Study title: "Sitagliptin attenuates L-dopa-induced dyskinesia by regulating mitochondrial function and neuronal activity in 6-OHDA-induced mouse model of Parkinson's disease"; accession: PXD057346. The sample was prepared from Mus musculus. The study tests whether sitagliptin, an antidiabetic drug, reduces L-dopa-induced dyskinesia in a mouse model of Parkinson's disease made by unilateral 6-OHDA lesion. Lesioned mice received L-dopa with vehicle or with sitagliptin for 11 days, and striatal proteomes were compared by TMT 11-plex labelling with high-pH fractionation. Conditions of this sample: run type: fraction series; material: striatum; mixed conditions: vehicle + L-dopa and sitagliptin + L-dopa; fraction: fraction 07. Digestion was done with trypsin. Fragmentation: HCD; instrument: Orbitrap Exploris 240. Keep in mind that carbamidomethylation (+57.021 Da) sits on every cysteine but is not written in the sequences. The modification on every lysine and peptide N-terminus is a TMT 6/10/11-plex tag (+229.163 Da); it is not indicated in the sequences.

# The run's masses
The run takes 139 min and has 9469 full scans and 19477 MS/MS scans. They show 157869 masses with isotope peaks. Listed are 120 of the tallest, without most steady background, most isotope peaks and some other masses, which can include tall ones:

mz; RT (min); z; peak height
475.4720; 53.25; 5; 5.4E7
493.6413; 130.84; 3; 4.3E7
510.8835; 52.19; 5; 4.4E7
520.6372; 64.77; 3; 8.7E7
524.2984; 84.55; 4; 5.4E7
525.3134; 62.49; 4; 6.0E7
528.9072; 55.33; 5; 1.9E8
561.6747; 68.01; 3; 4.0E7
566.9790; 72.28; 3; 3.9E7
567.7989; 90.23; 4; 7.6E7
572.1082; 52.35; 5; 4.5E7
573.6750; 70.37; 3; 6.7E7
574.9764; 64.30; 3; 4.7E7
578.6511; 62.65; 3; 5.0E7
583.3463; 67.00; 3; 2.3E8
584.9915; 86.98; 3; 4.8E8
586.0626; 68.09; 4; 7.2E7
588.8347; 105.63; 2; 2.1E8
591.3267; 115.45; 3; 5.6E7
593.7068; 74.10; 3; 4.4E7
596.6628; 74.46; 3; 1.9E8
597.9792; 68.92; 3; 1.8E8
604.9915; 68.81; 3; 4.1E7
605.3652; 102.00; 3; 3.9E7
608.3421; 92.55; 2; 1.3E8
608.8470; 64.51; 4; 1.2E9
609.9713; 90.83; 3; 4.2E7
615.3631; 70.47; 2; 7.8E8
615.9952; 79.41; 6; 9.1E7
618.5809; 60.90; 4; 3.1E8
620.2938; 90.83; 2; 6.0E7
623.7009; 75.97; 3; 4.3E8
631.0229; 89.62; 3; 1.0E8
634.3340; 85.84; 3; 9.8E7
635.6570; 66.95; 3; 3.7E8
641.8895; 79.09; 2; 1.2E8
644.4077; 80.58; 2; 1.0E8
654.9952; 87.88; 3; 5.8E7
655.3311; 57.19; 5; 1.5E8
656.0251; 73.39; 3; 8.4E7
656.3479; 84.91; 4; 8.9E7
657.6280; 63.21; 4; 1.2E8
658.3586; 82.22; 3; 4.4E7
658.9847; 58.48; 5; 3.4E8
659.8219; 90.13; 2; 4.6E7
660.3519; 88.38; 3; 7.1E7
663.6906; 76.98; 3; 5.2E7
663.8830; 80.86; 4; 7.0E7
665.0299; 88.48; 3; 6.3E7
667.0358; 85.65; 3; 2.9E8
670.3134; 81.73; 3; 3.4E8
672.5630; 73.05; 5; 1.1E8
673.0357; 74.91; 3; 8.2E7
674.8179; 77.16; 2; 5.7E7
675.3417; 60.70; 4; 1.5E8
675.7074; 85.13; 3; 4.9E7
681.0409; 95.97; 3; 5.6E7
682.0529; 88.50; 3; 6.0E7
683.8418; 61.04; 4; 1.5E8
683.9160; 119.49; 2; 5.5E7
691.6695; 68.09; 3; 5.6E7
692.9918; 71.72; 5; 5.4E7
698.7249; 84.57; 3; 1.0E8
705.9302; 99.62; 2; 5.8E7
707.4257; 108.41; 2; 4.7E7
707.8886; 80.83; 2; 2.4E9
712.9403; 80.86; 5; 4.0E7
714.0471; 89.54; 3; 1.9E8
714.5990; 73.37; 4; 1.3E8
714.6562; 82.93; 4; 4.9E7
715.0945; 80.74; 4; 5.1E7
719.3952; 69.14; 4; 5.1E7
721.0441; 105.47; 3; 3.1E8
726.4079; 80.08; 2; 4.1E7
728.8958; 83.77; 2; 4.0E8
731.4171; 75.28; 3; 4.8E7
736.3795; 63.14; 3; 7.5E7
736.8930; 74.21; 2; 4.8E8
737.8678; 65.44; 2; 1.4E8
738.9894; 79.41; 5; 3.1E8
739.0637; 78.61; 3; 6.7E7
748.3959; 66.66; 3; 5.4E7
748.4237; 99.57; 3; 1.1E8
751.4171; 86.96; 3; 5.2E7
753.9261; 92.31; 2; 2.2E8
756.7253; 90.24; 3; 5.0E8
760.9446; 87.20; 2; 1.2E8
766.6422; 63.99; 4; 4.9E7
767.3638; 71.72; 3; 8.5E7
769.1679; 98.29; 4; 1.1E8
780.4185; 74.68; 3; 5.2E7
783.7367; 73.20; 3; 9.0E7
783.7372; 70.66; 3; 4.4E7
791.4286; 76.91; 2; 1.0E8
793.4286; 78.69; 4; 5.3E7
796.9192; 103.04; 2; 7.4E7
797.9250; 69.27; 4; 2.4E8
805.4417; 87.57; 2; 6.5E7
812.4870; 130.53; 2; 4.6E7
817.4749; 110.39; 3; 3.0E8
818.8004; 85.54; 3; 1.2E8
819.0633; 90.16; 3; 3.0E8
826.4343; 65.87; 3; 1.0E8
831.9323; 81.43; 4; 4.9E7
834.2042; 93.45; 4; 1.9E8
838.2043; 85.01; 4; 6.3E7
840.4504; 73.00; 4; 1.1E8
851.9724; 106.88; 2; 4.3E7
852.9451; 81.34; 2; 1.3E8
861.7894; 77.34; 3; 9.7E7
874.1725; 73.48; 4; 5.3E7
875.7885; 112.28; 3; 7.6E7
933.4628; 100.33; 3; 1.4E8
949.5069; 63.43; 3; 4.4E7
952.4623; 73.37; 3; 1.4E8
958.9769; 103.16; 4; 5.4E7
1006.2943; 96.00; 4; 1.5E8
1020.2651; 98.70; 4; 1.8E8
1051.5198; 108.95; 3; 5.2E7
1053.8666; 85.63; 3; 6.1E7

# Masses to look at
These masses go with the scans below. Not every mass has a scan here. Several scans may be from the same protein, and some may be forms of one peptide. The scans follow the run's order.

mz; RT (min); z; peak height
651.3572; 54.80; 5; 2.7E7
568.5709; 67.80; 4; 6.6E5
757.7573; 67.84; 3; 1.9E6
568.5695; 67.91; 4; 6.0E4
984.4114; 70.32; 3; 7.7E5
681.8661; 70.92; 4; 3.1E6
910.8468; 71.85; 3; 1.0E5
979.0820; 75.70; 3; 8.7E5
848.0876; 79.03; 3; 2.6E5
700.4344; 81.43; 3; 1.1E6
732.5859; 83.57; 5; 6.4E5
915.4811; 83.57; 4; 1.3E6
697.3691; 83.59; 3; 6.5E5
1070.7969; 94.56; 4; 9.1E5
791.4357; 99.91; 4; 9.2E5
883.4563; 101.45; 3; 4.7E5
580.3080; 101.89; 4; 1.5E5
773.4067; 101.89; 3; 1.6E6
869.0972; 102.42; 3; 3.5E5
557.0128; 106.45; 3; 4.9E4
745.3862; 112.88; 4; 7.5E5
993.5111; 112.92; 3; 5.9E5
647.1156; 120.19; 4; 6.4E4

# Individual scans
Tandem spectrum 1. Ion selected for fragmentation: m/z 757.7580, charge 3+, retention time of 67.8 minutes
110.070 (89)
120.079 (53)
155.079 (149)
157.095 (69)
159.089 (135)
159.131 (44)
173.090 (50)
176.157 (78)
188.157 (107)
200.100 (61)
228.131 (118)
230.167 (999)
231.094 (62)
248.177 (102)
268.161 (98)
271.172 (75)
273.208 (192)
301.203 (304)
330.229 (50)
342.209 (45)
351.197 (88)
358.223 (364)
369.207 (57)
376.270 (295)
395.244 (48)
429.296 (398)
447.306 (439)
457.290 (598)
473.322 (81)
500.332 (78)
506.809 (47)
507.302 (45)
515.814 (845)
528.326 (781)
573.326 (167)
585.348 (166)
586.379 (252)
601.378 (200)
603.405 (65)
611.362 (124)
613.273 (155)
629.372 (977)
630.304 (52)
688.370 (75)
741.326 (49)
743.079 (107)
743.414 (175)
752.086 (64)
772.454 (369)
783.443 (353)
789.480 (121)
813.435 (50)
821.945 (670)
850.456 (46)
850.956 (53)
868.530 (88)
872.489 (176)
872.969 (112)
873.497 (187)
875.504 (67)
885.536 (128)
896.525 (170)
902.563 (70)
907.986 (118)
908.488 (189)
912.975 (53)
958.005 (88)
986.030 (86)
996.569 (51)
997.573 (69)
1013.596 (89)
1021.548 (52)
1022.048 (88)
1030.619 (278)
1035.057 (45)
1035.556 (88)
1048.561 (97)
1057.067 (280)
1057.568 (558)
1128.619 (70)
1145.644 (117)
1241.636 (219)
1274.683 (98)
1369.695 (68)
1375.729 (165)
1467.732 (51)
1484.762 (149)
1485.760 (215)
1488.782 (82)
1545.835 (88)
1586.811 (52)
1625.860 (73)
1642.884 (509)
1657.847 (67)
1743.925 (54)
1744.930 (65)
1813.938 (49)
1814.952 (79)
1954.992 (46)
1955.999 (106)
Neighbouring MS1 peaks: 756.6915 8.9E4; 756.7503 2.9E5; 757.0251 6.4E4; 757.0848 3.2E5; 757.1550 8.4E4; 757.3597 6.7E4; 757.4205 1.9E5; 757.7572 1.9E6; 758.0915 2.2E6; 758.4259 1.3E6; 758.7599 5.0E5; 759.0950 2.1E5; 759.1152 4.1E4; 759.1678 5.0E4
What each peak is:
ion	m/z
y1	376.27
y2	447.31
y3	603.41
y4	789.48
y4++	395.24
y5	902.56
y6	1030.62
y6++	515.81
y7	1145.64
y7++	573.33
y8	1274.68
y9	1375.73
y9++	688.37
y11	1545.84
y12	1642.88
y12++	821.95
y13	1743.93
y14	1814.95
y14++	907.99
y16++	986.03
b1	301.20
b2	358.22
b3	457.29
b4	528.33
b5	629.37
b7	783.44
b8	896.53
b9	997.57
b11	1241.64
b12	1369.70
b15++	912.98
y3-NH3	586.38
y4-NH3	772.45
y5-NH3	885.54
y6-NH3	1013.60
y6-NH3++	507.30
y7-NH3	1128.62
y12-NH3	1625.86
y12-NH3++	813.44
b5-H2O	611.36
a1	273.21
a2	330.23
a3	429.30
a4	500.33
a5	601.38
a8	868.53
prec-NH3+++	752.09
internal PG	155.08
internal GV	157.10
internal AT	173.09
internal GVA	228.13
internal TE	231.09
internal PGL	268.16
internal VATP	369.21
internal PGLTED	613.27
W immonium	159.09
cleaved tag	230.17
y14++ isotope	908.49
y13 isotope	1744.93
Peptide: AGVATPGLTEDQLWRAK (99%)

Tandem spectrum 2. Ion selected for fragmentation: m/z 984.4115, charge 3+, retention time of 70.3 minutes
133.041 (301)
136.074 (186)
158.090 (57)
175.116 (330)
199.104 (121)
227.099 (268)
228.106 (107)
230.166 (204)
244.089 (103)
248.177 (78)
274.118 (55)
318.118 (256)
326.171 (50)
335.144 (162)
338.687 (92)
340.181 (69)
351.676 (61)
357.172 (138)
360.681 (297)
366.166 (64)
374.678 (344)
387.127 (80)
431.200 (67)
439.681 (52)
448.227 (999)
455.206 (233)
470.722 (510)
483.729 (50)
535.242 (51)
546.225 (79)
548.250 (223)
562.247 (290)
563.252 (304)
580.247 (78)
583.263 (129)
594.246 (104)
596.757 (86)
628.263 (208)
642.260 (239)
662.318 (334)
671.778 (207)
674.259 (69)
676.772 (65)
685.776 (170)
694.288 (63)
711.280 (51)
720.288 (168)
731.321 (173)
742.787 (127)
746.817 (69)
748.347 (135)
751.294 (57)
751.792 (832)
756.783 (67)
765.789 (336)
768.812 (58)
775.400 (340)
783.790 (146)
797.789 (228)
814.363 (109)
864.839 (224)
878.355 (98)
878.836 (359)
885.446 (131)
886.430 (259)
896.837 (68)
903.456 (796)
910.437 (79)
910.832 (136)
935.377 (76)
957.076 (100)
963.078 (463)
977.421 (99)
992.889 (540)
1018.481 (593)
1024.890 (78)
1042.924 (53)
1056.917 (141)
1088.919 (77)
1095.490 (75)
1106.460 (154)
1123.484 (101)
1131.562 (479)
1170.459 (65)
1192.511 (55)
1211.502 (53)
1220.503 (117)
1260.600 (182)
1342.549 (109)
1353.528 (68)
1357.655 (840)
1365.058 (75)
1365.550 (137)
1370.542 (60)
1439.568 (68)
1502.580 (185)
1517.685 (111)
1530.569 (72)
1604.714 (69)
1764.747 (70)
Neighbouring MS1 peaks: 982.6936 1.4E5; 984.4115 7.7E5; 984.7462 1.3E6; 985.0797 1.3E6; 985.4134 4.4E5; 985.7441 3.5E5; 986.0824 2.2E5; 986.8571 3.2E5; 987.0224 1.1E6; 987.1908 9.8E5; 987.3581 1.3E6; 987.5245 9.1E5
What each peak is:
ion	m/z
y1	175.12
y2	335.14
y3	448.23
y4	563.25
y5	662.32
y6	775.40
y7	903.46
y8	1018.48
y9	1131.56
y10	1260.60
y11	1357.66
y12	1517.69
y13	1604.71
y14	1764.75
b4	748.35
b4++	374.68
b7++	594.25
b8++	674.26
b10++	797.79
b12++	910.83
b14++	1024.89
b15++	1088.92
y1-NH3	158.09
y2-NH3	318.12
y3-NH3	431.20
y4-NH3	546.23
y7-H2O	885.45
y7-NH3	886.43
b4-NH3	731.32
b4-NH3++	366.17
b5-NH3	878.36
b5-NH3++	439.68
b7-CH4SO	1123.48
b7-NH3	1170.46
b9-CH4SO	1370.54
b10-CH4SO	1530.57
prec-CH4SO+++	963.08
internal PE-CO	199.10
internal PE	227.10
internal DQ	244.09
internal IC	274.12
internal PEL	340.18
internal LDQ	357.17
internal CPE	387.13
internal PELD	455.21
internal PELDQ	583.26
C(cam) immonium	133.04
Y immonium	136.07
cleaved tag	230.17
Peptide: SCRDM[+15.9949]YECSCPELDQLVDICR (99%)

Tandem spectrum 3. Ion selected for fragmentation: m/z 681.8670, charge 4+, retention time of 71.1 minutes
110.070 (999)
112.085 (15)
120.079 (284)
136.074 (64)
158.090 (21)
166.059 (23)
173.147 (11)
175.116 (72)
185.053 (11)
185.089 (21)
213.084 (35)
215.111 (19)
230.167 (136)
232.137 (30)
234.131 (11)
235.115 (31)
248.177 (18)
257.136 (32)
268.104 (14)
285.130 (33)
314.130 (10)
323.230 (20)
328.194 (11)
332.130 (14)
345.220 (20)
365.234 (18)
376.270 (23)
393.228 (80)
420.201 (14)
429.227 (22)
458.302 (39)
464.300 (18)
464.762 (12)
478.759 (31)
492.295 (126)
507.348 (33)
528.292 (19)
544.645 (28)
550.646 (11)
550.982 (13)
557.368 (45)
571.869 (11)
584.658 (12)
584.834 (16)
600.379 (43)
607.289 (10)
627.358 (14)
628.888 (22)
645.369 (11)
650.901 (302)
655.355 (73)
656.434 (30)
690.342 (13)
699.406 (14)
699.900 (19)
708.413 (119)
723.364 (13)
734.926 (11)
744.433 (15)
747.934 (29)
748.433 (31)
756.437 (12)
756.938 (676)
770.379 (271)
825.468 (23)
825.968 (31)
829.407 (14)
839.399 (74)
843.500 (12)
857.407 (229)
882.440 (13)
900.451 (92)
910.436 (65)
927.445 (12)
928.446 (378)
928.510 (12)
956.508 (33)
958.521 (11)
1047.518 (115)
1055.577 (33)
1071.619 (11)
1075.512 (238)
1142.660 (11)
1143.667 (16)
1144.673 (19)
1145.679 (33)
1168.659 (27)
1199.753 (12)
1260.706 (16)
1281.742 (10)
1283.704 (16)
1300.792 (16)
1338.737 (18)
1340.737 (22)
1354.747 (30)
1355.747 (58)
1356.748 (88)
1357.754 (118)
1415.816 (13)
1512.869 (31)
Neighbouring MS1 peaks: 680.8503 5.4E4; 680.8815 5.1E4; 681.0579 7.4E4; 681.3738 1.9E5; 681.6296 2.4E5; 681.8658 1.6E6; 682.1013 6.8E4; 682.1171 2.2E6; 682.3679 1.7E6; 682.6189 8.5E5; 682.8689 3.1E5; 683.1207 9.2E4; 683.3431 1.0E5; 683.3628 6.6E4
What each peak is:
ion	m/z
y1	175.12
y2	232.14
y3	345.22
y4	458.30
y5	557.37
y6	656.43
y7++	507.35
y8++	571.87
y9	1199.75
y9++	600.38
y10	1300.79
y10++	650.90
y11	1415.82
y11++	708.41
y12	1512.87
y12++	756.94
y13++	825.47
y13+++	550.65
b1	393.23
b2	492.30
b3	655.36
b4	770.38
b5	857.41
b6	928.45
b7	1075.51
b14+++	690.34
b15+++	723.36
y1-NH3	158.09
y2-NH3	215.11
y3-NH3	328.19
y11-H2O++	699.41
y11-NH3++	699.90
y12-H2O++	747.93
y12-NH3++	748.43
b5-H2O	839.40
b6-H2O	910.44
a1	365.23
a2	464.30
a3	627.36
a6	900.45
a7	1047.52
internal PD-CO	185.09
internal PD	213.08
internal HP	235.12
internal FH-CO	257.14
internal FH	285.13
internal PDT	314.13
internal TGEK	645.37
H immonium	110.07
R-NH3 immonium	112.09
F immonium	120.08
Y immonium	136.07
cleaved tag	230.17
y13+++ isotope	550.98
y13++ isotope	825.97
Peptide: YVYDSAFHPDTGEKVVLIGR (99%)

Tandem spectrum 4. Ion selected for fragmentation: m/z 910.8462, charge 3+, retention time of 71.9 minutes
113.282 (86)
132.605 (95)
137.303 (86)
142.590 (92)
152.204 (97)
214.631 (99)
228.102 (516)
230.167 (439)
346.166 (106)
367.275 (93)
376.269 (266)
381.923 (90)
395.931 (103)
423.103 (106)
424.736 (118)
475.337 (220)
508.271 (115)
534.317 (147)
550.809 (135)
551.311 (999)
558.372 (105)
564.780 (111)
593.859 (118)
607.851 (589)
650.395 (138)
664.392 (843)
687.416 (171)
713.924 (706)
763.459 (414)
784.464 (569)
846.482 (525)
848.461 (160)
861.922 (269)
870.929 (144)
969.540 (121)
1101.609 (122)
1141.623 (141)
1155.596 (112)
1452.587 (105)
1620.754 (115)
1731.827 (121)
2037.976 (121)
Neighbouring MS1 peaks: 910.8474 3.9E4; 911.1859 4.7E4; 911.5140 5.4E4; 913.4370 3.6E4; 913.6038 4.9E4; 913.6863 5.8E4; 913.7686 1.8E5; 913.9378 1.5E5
What each peak is:
ion	m/z
y1	376.27
y2	475.34
y5	848.46
y5++	424.74
b6	1101.61
b6++	551.31
b7++	607.85
b8++	664.39
b9++	713.92
b10++	763.46
y3-CH4SO	558.37
y4-CH4SO	687.42
y5-CH4SO	784.46
y7-CH4SO	969.54
y7-H2O++	508.27
y9-CH4SO	1141.62
cleaved tag	230.17
Peptide: EVNKGDILVVATGQPEM[+15.9949]VK (90%)

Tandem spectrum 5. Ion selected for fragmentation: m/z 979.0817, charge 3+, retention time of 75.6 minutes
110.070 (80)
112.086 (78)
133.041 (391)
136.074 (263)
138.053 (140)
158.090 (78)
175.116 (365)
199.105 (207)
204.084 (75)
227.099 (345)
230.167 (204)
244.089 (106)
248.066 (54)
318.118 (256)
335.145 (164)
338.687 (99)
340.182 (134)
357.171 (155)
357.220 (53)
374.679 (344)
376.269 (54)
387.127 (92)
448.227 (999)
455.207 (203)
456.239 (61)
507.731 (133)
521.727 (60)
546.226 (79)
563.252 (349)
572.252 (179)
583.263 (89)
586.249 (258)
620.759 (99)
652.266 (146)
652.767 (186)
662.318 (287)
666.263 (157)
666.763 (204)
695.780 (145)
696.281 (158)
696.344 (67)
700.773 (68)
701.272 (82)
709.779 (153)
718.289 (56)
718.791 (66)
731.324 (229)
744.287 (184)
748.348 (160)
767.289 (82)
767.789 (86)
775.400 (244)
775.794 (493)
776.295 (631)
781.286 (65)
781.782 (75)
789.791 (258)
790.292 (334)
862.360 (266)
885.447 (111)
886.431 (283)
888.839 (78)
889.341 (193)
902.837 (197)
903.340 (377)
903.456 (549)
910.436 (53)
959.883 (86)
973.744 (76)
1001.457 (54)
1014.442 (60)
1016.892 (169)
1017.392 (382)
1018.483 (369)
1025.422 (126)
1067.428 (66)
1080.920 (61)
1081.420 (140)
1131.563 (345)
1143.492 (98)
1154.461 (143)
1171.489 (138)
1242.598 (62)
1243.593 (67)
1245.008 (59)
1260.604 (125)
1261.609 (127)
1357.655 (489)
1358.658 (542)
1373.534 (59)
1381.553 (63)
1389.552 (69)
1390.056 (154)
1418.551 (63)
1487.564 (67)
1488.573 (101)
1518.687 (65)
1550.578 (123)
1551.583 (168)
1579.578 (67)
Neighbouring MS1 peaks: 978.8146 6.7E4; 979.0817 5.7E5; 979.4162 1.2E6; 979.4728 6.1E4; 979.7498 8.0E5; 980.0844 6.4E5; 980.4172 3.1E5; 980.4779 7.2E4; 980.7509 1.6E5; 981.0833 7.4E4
Relative to scan 2, the neutral mass is about 15.99 Da lighter. Recurring here: scan 2's y4, y5, y6, y7, y8, y9, y10 and y11. Moved by the same mass, divided by the ion's charge: that scan's b7++ to 586.25, b8++ to 666.26, b10++ to 789.79, b12++ to 902.84, b14++ to 1016.89.
What each peak is:
ion	m/z
y1	175.12
y2	335.15
y3	448.23
y4	563.25
y5	662.32
y6	775.40
y7	903.46
y8	1018.48
y9	1131.56
y10	1260.60
y11	1357.66
b4	748.35
b4++	374.68
b6++	521.73
b7	1171.49
b7++	586.25
b8++	666.26
b9	1418.55
b9++	709.78
b10++	789.79
b12++	902.84
b14++	1016.89
b15++	1080.92
y1-NH3	158.09
y2-NH3	318.12
y4-NH3	546.23
y7-H2O	885.45
y7-NH3	886.43
y8-NH3	1001.46
y10-H2O	1242.60
b4-NH3	731.32
b5-NH3	862.36
b6-NH3	1025.42
b7-NH3	1154.46
b9-H2O++	700.77
b10-NH3++	781.29
a7	1143.49
internal PE-CO	199.11
internal PE	227.10
internal DQ	244.09
internal CS	248.07
internal PEL	340.18
internal LDQ	357.17
internal CPE	387.13
internal PELD	455.21
internal DQLV	456.24
internal PELDQ	583.26
internal PELDQL	696.34
R-NH3 immonium	112.09
C(cam) immonium	133.04
Y immonium	136.07
cleaved tag	230.17
b8++ isotope	666.76
b9-H2O++ isotope	701.27
b10-NH3++ isotope	781.78
b10++ isotope	790.29
b12++ isotope	903.34
b14++ isotope	1017.39
b15++ isotope	1081.42
y10-H2O isotope	1243.59
y10 isotope	1261.61
y11 isotope	1358.66
Peptide: SCRDMYECSCPELDQLVDICR (99%)

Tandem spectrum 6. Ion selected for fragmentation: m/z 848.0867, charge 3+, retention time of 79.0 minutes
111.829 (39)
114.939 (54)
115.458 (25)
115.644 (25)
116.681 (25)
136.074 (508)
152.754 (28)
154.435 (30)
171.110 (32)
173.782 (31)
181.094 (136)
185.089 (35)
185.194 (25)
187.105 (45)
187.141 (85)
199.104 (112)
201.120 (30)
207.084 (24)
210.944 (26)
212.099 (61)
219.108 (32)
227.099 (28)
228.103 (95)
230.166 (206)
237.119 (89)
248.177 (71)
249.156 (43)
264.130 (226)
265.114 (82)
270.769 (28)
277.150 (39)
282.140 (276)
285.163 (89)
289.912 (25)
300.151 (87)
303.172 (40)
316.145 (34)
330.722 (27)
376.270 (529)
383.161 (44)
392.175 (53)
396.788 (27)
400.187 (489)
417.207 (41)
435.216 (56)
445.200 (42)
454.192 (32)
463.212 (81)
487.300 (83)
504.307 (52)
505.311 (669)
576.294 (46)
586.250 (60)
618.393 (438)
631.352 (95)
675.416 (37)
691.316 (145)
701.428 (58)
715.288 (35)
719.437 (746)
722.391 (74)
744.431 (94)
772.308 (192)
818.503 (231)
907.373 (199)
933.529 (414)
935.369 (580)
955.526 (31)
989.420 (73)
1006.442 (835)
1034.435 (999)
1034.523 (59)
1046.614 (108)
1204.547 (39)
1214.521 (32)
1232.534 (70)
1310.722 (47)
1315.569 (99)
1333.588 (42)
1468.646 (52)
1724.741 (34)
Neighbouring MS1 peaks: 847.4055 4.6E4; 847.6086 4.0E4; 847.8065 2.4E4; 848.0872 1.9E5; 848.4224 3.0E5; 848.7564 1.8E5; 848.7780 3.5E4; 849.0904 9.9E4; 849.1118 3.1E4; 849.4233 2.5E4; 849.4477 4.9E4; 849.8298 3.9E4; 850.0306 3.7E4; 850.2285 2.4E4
What each peak is: none made
Peptide: unassigned

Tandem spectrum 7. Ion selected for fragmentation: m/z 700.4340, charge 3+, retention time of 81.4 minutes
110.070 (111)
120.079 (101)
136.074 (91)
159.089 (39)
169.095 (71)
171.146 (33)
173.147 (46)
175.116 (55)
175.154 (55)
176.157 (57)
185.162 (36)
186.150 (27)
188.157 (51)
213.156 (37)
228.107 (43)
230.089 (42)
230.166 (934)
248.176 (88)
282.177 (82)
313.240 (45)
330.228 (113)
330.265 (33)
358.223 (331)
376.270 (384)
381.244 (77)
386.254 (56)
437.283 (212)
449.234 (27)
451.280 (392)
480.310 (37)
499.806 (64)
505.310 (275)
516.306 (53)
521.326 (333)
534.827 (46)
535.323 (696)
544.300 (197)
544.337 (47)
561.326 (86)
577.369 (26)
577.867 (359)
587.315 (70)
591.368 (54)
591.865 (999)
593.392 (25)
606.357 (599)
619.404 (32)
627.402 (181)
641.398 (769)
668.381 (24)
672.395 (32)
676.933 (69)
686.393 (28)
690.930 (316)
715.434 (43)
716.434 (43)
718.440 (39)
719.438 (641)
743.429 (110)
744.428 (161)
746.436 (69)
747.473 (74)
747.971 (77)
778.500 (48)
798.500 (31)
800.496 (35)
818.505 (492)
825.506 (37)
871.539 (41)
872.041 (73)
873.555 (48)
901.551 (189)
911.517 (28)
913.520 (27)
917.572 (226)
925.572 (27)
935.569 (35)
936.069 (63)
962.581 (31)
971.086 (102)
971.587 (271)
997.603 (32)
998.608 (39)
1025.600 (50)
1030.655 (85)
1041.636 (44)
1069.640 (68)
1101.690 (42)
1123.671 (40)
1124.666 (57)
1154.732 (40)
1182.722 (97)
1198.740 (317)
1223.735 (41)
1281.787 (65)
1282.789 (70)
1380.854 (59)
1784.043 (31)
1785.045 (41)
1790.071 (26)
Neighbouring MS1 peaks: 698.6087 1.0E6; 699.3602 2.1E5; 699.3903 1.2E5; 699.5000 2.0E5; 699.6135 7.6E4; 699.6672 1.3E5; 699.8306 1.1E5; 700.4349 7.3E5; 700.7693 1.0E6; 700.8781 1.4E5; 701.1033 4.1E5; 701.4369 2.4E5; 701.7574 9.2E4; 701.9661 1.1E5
What each peak is:
ion	m/z
y1	376.27
y2	505.31
y3	606.36
y4	719.44
y5	818.51
y6	917.57
y7	1030.66
y8	1101.69
y9	1198.74
y10++	778.50
y11++	871.54
b1	358.22
b2	544.30
b3	901.55
b3++	451.28
b4	998.61
b4++	499.81
b5	1069.64
b5++	535.32
b6	1182.72
b6++	591.87
b7	1281.79
b7++	641.40
b8	1380.85
b8++	690.93
b9++	747.47
y5-H2O	800.50
a1	330.23
a2	516.31
a3	873.56
a6	1154.73
internal PA	169.10
internal LV-CO	185.16
internal LV	213.16
internal PAL	282.18
internal PALV	381.24
internal PALVV	480.31
internal WK	544.34
internal PALVVL	593.39
W immonium	159.09
cleaved tag	230.17
b9++ isotope	747.97
y11++ isotope	872.04
b7 isotope	1282.79
Peptide: QWKPALVVLTEK (99%)

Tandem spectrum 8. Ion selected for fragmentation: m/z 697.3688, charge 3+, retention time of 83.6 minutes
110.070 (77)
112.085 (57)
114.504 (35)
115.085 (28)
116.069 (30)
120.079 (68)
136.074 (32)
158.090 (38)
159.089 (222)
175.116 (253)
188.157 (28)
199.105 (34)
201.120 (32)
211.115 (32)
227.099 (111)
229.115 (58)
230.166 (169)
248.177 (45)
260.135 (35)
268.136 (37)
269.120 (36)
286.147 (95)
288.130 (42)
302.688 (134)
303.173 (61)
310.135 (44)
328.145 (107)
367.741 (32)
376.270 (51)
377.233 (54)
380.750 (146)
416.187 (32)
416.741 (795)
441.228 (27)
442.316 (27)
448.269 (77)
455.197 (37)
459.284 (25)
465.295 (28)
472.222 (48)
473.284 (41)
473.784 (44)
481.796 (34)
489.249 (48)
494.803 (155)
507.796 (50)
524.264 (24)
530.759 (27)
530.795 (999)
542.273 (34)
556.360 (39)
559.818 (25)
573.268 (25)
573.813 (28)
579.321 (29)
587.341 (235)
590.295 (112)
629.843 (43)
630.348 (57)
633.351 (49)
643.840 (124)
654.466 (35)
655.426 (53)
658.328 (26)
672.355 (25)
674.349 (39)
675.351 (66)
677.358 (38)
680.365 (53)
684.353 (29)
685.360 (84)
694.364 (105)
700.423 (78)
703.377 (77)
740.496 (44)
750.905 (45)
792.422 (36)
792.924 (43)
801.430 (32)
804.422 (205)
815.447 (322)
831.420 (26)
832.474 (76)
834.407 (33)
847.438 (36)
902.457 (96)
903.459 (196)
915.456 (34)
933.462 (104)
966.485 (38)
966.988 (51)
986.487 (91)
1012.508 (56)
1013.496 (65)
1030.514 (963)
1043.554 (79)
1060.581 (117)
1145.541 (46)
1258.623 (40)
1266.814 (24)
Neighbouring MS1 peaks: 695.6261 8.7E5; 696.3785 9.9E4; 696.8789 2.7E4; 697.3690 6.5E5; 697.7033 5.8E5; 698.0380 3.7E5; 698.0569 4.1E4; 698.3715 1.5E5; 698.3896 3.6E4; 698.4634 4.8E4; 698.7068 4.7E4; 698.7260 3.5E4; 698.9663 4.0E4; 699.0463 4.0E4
What each peak is:
ion	m/z
y1	175.12
y2	303.17
y3	489.25
y4	590.30
y5	703.38
y6	804.42
y7	933.46
y8	1030.51
y9	1145.54
y10	1258.62
b1	377.23
b2	448.27
b3++	302.69
b5	832.47
b5++	416.74
b6++	473.28
b7	1060.58
b7++	530.80
b8++	579.32
b9++	643.84
b10++	694.36
b11++	750.91
b12++	801.43
y1-NH3	158.09
y2-NH3	286.15
y3-NH3	472.22
y4-NH3	573.27
y7-H2O	915.46
y8-H2O	1012.51
y8-NH3	1013.50
b3-NH3	587.34
b4-NH3	700.42
b5-NH3	815.45
b7-NH3	1043.55
b10-H2O++	685.36
b12-H2O++	792.42
internal PE-CO	199.11
internal LD-CO	201.12
internal PE	227.10
internal LD	229.12
internal TW-CO	260.14
internal TW	288.13
internal PET-H2O	310.14
internal PET	328.15
internal TWQ	416.19
internal PETI	441.23
internal PETIT	542.27
R-NH3 immonium	112.09
F immonium	120.08
W immonium	159.09
cleaved tag	230.17
b6++ isotope	473.78
b12-H2O++ isotope	792.92
Peptide: FARLDIDPETITWQR (99%)

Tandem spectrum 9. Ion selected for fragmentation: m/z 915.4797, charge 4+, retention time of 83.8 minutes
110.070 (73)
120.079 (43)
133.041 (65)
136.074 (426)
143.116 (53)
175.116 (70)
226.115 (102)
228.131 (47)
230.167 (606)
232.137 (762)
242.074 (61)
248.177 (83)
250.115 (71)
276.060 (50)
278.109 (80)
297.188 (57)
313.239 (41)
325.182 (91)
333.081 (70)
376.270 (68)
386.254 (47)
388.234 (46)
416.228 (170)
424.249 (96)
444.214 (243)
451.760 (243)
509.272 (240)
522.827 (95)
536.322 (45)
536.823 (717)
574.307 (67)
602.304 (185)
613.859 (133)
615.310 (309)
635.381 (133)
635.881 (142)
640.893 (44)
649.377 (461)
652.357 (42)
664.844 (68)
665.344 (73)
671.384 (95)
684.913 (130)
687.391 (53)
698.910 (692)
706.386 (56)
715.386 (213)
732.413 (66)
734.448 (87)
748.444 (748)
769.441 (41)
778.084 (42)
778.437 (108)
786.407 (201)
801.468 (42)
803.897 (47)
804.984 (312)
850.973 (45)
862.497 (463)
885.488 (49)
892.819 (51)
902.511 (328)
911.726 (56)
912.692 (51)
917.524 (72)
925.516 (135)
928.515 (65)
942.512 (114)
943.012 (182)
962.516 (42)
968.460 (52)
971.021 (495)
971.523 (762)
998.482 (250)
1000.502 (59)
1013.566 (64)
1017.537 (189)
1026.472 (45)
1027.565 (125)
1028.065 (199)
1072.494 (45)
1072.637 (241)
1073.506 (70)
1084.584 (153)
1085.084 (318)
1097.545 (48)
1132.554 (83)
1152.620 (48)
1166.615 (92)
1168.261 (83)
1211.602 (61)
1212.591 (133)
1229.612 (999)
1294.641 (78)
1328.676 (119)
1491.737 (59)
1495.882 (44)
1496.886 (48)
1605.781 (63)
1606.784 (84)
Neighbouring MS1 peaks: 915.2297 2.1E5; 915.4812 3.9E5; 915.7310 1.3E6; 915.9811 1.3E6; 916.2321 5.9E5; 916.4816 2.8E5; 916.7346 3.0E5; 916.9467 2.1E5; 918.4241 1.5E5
What each peak is:
ion	m/z
y1	175.12
y2	232.14
y4	444.21
y5	801.47
y6	902.51
y6++	451.76
y7	1017.54
y7++	509.27
y8	1132.55
y9	1229.61
y9++	615.31
y10	1328.68
y10++	664.84
y11	1491.74
y12	1605.78
y15++	968.46
b2	416.23
b3	602.30
b4	715.39
b5	1072.64
b5++	536.82
b7++	613.86
b8++	649.38
b9++	698.91
b10	1495.88
b10++	748.44
b11++	804.98
b12++	862.50
b13++	942.51
b14++	971.02
b15++	1027.57
b16++	1084.58
y6-NH3	885.49
y7-NH3	1000.50
y9-H2O	1211.60
y9-NH3	1212.59
y17-H2O++	1073.51
b14-NH3++	962.52
a2	388.23
a3	574.31
a4	687.39
internal PGA	226.12
internal IN	228.13
internal NY-CO	250.12
internal DC	276.06
internal NY	278.11
internal PGAV	325.18
internal DCG	333.08
internal PGAVV	424.25
internal DTKP	671.38
internal PDDTK	786.41
C(cam) immonium	133.04
Y immonium	136.07
cleaved tag	230.17
y10++ isotope	665.34
b13++ isotope	943.01
b14++ isotope	971.52
b15++ isotope	1028.07
b16++ isotope	1085.08
b10 isotope	1496.89
y12 isotope	1606.78
Peptide: GEWIKPGAVVIDCGINYVPDDTKPN[+0.9840]GR (99%)

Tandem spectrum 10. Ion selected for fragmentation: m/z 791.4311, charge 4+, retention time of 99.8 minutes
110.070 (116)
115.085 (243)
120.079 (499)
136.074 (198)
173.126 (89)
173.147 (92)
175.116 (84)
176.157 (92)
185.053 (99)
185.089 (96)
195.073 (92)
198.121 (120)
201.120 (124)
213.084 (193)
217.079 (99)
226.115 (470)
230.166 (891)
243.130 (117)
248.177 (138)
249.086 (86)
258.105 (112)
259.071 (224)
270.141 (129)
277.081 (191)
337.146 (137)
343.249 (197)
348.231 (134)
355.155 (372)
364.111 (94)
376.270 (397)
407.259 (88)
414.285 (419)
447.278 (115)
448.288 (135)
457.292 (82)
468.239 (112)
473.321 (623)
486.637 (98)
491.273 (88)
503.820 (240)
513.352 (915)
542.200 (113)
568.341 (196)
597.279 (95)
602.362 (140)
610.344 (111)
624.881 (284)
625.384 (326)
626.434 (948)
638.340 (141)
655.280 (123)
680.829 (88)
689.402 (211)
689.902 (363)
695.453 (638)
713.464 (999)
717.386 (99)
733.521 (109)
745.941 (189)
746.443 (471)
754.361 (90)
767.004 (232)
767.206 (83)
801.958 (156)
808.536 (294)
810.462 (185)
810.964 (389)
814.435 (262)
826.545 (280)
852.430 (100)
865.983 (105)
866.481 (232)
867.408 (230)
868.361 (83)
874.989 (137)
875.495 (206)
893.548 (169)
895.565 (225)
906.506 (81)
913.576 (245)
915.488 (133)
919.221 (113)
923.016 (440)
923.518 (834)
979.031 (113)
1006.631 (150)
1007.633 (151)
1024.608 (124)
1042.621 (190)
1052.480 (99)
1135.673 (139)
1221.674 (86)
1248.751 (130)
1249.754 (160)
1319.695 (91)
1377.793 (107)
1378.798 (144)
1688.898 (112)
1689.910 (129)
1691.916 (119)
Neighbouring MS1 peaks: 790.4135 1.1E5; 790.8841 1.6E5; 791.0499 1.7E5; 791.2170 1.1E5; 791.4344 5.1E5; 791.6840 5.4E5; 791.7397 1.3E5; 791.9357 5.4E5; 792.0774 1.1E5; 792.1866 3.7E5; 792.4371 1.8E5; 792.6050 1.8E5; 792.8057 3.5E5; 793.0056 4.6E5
What each peak is:
ion	m/z
y1	376.27
y2	733.52
y3	893.55
y3++	447.28
y4	1006.63
y4++	503.82
y5	1135.67
y5++	568.34
y6	1248.75
y6++	624.88
y7	1377.79
y7++	689.40
y8++	745.94
y9++	810.46
y11++	923.02
b1	343.25
b2	414.29
b3	513.35
b4	626.43
b5	713.46
b6	826.55
b7	913.58
b8	1042.62
y10-NH3++	865.98
y12-NH3++	979.03
b5-H2O	695.45
b6-H2O	808.54
b7-H2O	895.57
b8-H2O	1024.61
internal LS-CO	173.13
internal PQ-CO	198.12
internal LS	201.12
internal SE	217.08
internal PQ	226.12
internal EL	243.13
internal EM[+15.9949]-CO	249.09
internal QE	258.11
internal EM[+15.9949]-H2O	259.07
internal EM[+15.9949]	277.08
internal EPQ-H2O	337.15
internal EPQ	355.16
internal SEM[+15.9949]	364.11
internal PQEL	468.24
internal PQELE	597.28
cleaved tag	230.17
y6++ isotope	625.38
y11++ isotope	923.52
y4 isotope	1007.63
y6 isotope	1249.75
y7 isotope	1378.80
Peptide: IAVLSLSEM[+15.9949]EPQELELELCKK (99%)

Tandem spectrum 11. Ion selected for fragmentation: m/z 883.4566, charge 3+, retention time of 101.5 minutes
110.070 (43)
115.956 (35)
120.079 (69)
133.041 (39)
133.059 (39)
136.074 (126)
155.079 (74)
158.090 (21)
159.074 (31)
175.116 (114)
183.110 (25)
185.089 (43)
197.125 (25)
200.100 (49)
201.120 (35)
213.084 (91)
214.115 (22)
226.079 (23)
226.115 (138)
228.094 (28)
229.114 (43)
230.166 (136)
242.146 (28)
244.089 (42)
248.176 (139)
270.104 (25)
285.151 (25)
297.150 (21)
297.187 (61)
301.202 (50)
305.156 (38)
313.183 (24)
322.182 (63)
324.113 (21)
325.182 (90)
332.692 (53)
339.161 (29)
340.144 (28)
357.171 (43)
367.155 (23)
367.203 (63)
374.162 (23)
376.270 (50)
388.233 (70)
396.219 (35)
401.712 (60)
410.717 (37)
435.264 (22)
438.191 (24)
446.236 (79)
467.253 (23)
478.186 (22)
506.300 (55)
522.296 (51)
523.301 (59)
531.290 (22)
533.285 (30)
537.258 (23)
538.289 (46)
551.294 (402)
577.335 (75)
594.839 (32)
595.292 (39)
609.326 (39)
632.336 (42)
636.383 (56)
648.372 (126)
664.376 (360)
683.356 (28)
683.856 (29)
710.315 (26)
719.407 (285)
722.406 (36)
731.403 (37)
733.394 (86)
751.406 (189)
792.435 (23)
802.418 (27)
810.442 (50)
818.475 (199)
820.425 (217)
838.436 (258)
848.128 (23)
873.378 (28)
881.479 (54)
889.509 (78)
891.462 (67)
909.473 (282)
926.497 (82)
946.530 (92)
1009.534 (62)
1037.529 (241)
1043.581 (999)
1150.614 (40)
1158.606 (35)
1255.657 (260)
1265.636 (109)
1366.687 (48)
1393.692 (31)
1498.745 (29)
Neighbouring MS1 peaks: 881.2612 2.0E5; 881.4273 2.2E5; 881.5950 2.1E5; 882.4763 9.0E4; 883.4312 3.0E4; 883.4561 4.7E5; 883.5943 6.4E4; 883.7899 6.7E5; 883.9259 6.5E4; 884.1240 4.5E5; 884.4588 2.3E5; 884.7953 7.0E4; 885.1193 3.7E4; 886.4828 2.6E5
What each peak is:
ion	m/z
y1	175.12
y2	322.18
y3	435.26
y4	506.30
y5	577.34
y6	648.37
y7	719.41
y8	818.48
y9	889.51
y10	946.53
y11	1043.58
y11++	522.30
y12	1158.61
y13	1255.66
y15	1498.75
b1	301.20
b2	388.23
b3	551.29
b4	664.38
b5	751.41
b6	838.44
b7	909.47
b8	1037.53
b9	1150.61
b10	1265.64
b11	1393.69
y1-NH3	158.09
y2-NH3	305.16
y14-NH3	1366.69
y14-H2O++	683.36
b3-H2O	533.29
b5-H2O	733.39
b6-H2O	820.43
b7-H2O	891.46
a3	523.30
a4	636.38
a6	810.44
a7	881.48
a8	1009.53
internal PG	155.08
internal SA	159.07
internal IS-H2O	183.11
internal PD-CO	185.09
internal AQ	200.10
internal IS	201.12
internal PD	213.08
internal AAA	214.12
internal QP	226.12
internal LD	229.11
internal QL	242.15
internal DQ	244.09
internal DPG	270.10
internal AAAA	285.15
internal AQL	313.18
internal PGAV	325.18
internal QLD	357.17
internal PDPG	367.16
internal SSAQ	374.16
internal PGAVA	396.22
internal QPDP	438.19
internal PGAVAA	467.25
internal PDPGAV	537.26
F immonium	120.08
Y immonium	136.07
cleaved tag	230.17
y14-H2O++ isotope	683.86
Peptide: ASYISSAQLDQPDPGAVAAAAIFR (99%)

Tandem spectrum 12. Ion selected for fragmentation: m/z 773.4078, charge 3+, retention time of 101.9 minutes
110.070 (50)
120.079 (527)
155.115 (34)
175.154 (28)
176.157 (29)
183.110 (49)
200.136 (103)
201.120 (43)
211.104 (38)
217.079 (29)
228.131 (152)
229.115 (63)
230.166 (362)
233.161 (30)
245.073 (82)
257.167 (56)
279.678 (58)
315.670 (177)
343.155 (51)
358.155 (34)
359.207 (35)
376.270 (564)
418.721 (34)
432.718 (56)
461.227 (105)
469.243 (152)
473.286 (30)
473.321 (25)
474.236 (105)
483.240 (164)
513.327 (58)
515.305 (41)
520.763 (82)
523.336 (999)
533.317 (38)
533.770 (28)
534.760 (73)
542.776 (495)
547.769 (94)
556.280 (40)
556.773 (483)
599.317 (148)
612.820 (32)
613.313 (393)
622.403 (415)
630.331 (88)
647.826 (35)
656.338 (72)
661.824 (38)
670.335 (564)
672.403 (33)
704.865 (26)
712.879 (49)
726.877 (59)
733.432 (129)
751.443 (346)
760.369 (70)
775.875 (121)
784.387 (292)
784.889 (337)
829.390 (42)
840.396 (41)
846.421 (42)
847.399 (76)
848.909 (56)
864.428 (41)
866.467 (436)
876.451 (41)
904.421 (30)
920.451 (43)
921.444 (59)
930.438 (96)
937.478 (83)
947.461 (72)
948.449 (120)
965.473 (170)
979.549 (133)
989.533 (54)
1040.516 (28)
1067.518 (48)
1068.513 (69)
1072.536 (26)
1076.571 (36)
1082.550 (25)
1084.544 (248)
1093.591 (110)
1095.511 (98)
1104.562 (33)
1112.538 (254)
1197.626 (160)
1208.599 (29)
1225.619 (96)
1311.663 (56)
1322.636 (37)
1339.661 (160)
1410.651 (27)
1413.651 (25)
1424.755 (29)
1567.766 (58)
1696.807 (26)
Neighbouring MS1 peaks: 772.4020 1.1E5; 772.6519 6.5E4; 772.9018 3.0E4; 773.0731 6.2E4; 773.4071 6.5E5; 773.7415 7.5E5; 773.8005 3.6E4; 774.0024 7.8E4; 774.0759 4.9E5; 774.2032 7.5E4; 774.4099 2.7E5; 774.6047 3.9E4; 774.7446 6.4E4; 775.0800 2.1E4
What each peak is:
ion	m/z
y1	376.27
y2	523.34
y3	622.40
y4	751.44
y5	866.47
y6	979.55
y7	1093.59
b1	359.21
b2	515.31
b3	630.33
b3++	315.67
b5	864.43
b5++	432.72
b6	965.47
b6++	483.24
b7	1112.54
b7++	556.77
b8	1225.62
b8++	613.31
b9	1339.66
b9++	670.34
b10++	726.88
b11	1567.77
b11++	784.39
b12	1696.81
b12++	848.91
y4-H2O	733.43
y7-NH3	1076.57
b4-NH3	760.37
b5-H2O	846.42
b5-NH3	847.40
b6-H2O	947.46
b6-NH3	948.45
b6-H2O++	474.24
b7-NH3	1095.51
b7-H2O++	547.77
b8-NH3	1208.60
b9-NH3	1322.64
b9-NH3++	661.82
b11-NH3++	775.88
b12-NH3++	840.40
a6	937.48
a7	1084.54
a8	1197.63
a9	1311.66
internal LN-CO	200.14
internal LD-CO	201.12
internal DE-CO	217.08
internal LN	228.13
internal LD	229.12
internal DE	245.07
internal NLD	343.16
internal LDE	358.16
F immonium	120.08
cleaved tag	230.17
b11++ isotope	784.89
Peptide: ERDFSTFLNLDEVFK (99%)

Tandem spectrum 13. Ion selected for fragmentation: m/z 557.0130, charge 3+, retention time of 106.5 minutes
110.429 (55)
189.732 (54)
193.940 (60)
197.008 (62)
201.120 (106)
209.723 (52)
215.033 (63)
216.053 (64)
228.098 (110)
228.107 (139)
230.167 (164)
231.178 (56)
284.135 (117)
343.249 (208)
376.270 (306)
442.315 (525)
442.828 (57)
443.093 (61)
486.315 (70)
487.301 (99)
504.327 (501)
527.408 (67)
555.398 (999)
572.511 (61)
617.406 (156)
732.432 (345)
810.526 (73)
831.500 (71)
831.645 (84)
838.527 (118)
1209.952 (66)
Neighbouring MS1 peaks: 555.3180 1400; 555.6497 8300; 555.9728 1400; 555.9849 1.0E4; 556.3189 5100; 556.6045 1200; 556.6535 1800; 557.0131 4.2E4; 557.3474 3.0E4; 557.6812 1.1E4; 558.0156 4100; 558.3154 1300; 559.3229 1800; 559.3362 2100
What each peak is:
ion	m/z
y1	376.27
y2	504.33
y3	617.41
y4	732.43
y5	831.50
b1	343.25
b2	442.32
b3	555.40
b5	838.53
y2-H2O	486.32
y2-NH3	487.30
a3	527.41
a5	810.53
internal PW	284.14
cleaved tag	230.17
Peptide: LVIPWVDIQK (99%)

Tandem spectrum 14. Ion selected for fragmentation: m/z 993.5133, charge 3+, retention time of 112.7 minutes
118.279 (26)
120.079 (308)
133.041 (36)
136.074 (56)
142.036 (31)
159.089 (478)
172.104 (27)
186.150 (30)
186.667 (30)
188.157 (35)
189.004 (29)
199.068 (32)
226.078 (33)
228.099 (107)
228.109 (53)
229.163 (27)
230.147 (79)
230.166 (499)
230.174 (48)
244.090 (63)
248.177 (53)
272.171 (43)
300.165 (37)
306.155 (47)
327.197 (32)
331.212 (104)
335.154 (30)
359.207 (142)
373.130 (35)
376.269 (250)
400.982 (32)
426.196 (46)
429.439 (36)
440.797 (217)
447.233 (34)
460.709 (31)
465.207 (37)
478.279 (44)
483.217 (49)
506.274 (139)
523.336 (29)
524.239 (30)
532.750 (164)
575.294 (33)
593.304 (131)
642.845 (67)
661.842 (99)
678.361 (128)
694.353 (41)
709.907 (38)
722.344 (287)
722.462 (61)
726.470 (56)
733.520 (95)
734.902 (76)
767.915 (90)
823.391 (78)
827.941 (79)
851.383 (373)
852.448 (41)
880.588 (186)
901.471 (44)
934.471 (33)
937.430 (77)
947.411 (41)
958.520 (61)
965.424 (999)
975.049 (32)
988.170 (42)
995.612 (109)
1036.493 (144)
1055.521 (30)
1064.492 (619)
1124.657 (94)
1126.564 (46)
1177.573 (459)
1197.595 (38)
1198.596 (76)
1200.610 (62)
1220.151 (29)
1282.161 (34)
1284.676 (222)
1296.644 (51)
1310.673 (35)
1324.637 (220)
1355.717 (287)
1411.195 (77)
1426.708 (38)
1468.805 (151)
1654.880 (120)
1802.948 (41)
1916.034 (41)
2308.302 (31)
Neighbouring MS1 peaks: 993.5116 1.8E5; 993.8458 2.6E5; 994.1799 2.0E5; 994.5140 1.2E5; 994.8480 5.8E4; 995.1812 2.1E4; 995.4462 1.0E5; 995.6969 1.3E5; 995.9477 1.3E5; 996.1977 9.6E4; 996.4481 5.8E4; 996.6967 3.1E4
What each peak is:
ion	m/z
y1	376.27
y2	733.52
y3	880.59
y3++	440.80
y4	995.61
y5	1124.66
y6	1284.68
y6++	642.85
y7	1355.72
y7++	678.36
y8	1468.81
y8++	734.90
y9	1654.88
y9++	827.94
y10++	901.47
b1	359.21
b2	506.27
b3	593.30
b4	722.34
b5	851.38
b6	965.42
b7	1064.49
b8	1177.57
b9	1324.64
b3-H2O	575.29
b6-H2O	947.41
a1	331.21
a2	478.28
a4	694.35
a5	823.39
a6	937.43
a7	1036.49
a9	1296.64
internal EN-H2O	226.08
internal EN	244.09
internal WL-CO	272.17
internal WL	300.17
internal NVL	327.20
internal EEN	373.13
internal LFW	447.23
F immonium	120.08
C(cam) immonium	133.04
W immonium	159.09
cleaved tag	230.17
Peptide: EFSEENVLFWLACEDFKK (99%)

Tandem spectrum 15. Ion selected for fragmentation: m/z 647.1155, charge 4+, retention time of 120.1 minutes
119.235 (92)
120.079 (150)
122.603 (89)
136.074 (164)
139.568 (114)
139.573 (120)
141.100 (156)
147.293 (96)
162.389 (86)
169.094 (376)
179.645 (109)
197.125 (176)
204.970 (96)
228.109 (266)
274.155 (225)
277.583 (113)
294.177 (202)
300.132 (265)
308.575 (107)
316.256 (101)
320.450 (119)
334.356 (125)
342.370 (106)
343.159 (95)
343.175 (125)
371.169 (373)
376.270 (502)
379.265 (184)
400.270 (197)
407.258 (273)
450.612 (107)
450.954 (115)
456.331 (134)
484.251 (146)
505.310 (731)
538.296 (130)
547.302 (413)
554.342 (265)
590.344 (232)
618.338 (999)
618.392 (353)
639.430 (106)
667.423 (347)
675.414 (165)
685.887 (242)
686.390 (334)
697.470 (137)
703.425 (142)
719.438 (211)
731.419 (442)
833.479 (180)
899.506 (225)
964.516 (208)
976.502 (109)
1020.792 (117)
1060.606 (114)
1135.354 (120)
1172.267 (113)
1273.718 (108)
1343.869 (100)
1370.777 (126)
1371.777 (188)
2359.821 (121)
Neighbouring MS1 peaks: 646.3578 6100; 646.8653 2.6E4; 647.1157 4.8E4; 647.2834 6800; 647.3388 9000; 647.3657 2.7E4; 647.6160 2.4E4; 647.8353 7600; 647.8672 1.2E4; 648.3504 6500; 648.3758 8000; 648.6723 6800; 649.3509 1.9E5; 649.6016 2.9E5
What each peak is:
ion	m/z
y1	376.27
y2	505.31
y3	618.39
y4	719.44
y5	833.48
y6	964.52
y9	1273.72
y10	1370.78
y10++	685.89
b2	400.27
b3	547.30
b4	618.34
b5	731.42
b7	899.51
b4-CH4SO	554.34
b5-CH4SO	667.42
a4	590.34
a5	703.43
internal PPV	294.18
internal PAM	300.13
internal PAMA	371.17
internal IPPV	407.26
internal PAMAI	484.25
internal PPVIM	538.30
y10++ isotope	686.39
y10 isotope	1371.78
Peptide: IGM[+15.9949]AIPAMAIPPVIMNTLEK at M+1 (99%)

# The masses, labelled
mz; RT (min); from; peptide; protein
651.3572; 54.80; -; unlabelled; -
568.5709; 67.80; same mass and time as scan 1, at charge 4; AGVATPGLTEDQLWRAK; Sfxn3
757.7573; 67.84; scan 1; AGVATPGLTEDQLWRAK; Sfxn3
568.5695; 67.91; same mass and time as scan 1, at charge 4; AGVATPGLTEDQLWRAK; Sfxn3
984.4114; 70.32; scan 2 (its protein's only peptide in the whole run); SCRDM[+15.9949]YECSCPELDQLVDICR; Galk2 (rests on one peptide)
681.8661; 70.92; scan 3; YVYDSAFHPDTGEKVVLIGR; Sfxn3
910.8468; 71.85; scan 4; EVNKGDILVVATGQPEM[+15.9949]VK; Mthfd1
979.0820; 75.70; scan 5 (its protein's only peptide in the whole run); SCRDMYECSCPELDQLVDICR; Galk2 (rests on one peptide)
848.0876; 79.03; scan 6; unlabelled; -
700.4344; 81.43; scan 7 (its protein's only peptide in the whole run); QWKPALVVLTEK; Sntb1 (rests on one peptide)
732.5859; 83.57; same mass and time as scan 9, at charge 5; GEWIKPGAVVIDCGINYVPDDTKPN[+0.9840]GR; Mthfd1
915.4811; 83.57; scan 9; GEWIKPGAVVIDCGINYVPDDTKPN[+0.9840]GR; Mthfd1
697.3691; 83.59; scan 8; FARLDIDPETITWQR; Mthfd1
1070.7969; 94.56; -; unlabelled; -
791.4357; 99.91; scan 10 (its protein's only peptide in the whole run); IAVLSLSEM[+15.9949]EPQELELELCKK; Inpp5f (rests on one peptide)
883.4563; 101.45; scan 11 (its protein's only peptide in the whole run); ASYISSAQLDQPDPGAVAAAAIFR; Tkfc (rests on one peptide)
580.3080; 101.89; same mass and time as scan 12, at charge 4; ERDFSTFLNLDEVFK; Tbc1d8
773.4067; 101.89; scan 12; ERDFSTFLNLDEVFK; Tbc1d8
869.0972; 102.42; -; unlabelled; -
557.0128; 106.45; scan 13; LVIPWVDIQK; Tbc1d8
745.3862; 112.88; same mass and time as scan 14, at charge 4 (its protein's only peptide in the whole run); EFSEENVLFWLACEDFKK; Rgs10 (rests on one peptide)
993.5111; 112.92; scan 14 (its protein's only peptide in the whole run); EFSEENVLFWLACEDFKK; Rgs10 (rests on one peptide)
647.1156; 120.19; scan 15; IGM[+15.9949]AIPAMAIPPVIMNTLEK at M+1; Sfxn3

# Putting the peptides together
- Scans 1, 3 and 15: 3 peptides of Sideroflexin-3 (Sfxn3, Q91V61). These scans cover residues 55-91 and 233-252 of its 321 residues.
- Scans 4, 8 and 9: 3 peptides of C-1-tetrahydrofolate synthase, cytoplasmic (Mthfd1, Q922D8). These scans cover residues 205-250 and 518-532 of its 935 residues.
- Scans 12 and 13: 2 peptides of TBC1 domain family member 8 (Tbc1d8, Q9Z1A9). These scans cover residues 198-207 and 228-242 of its 1134 residues.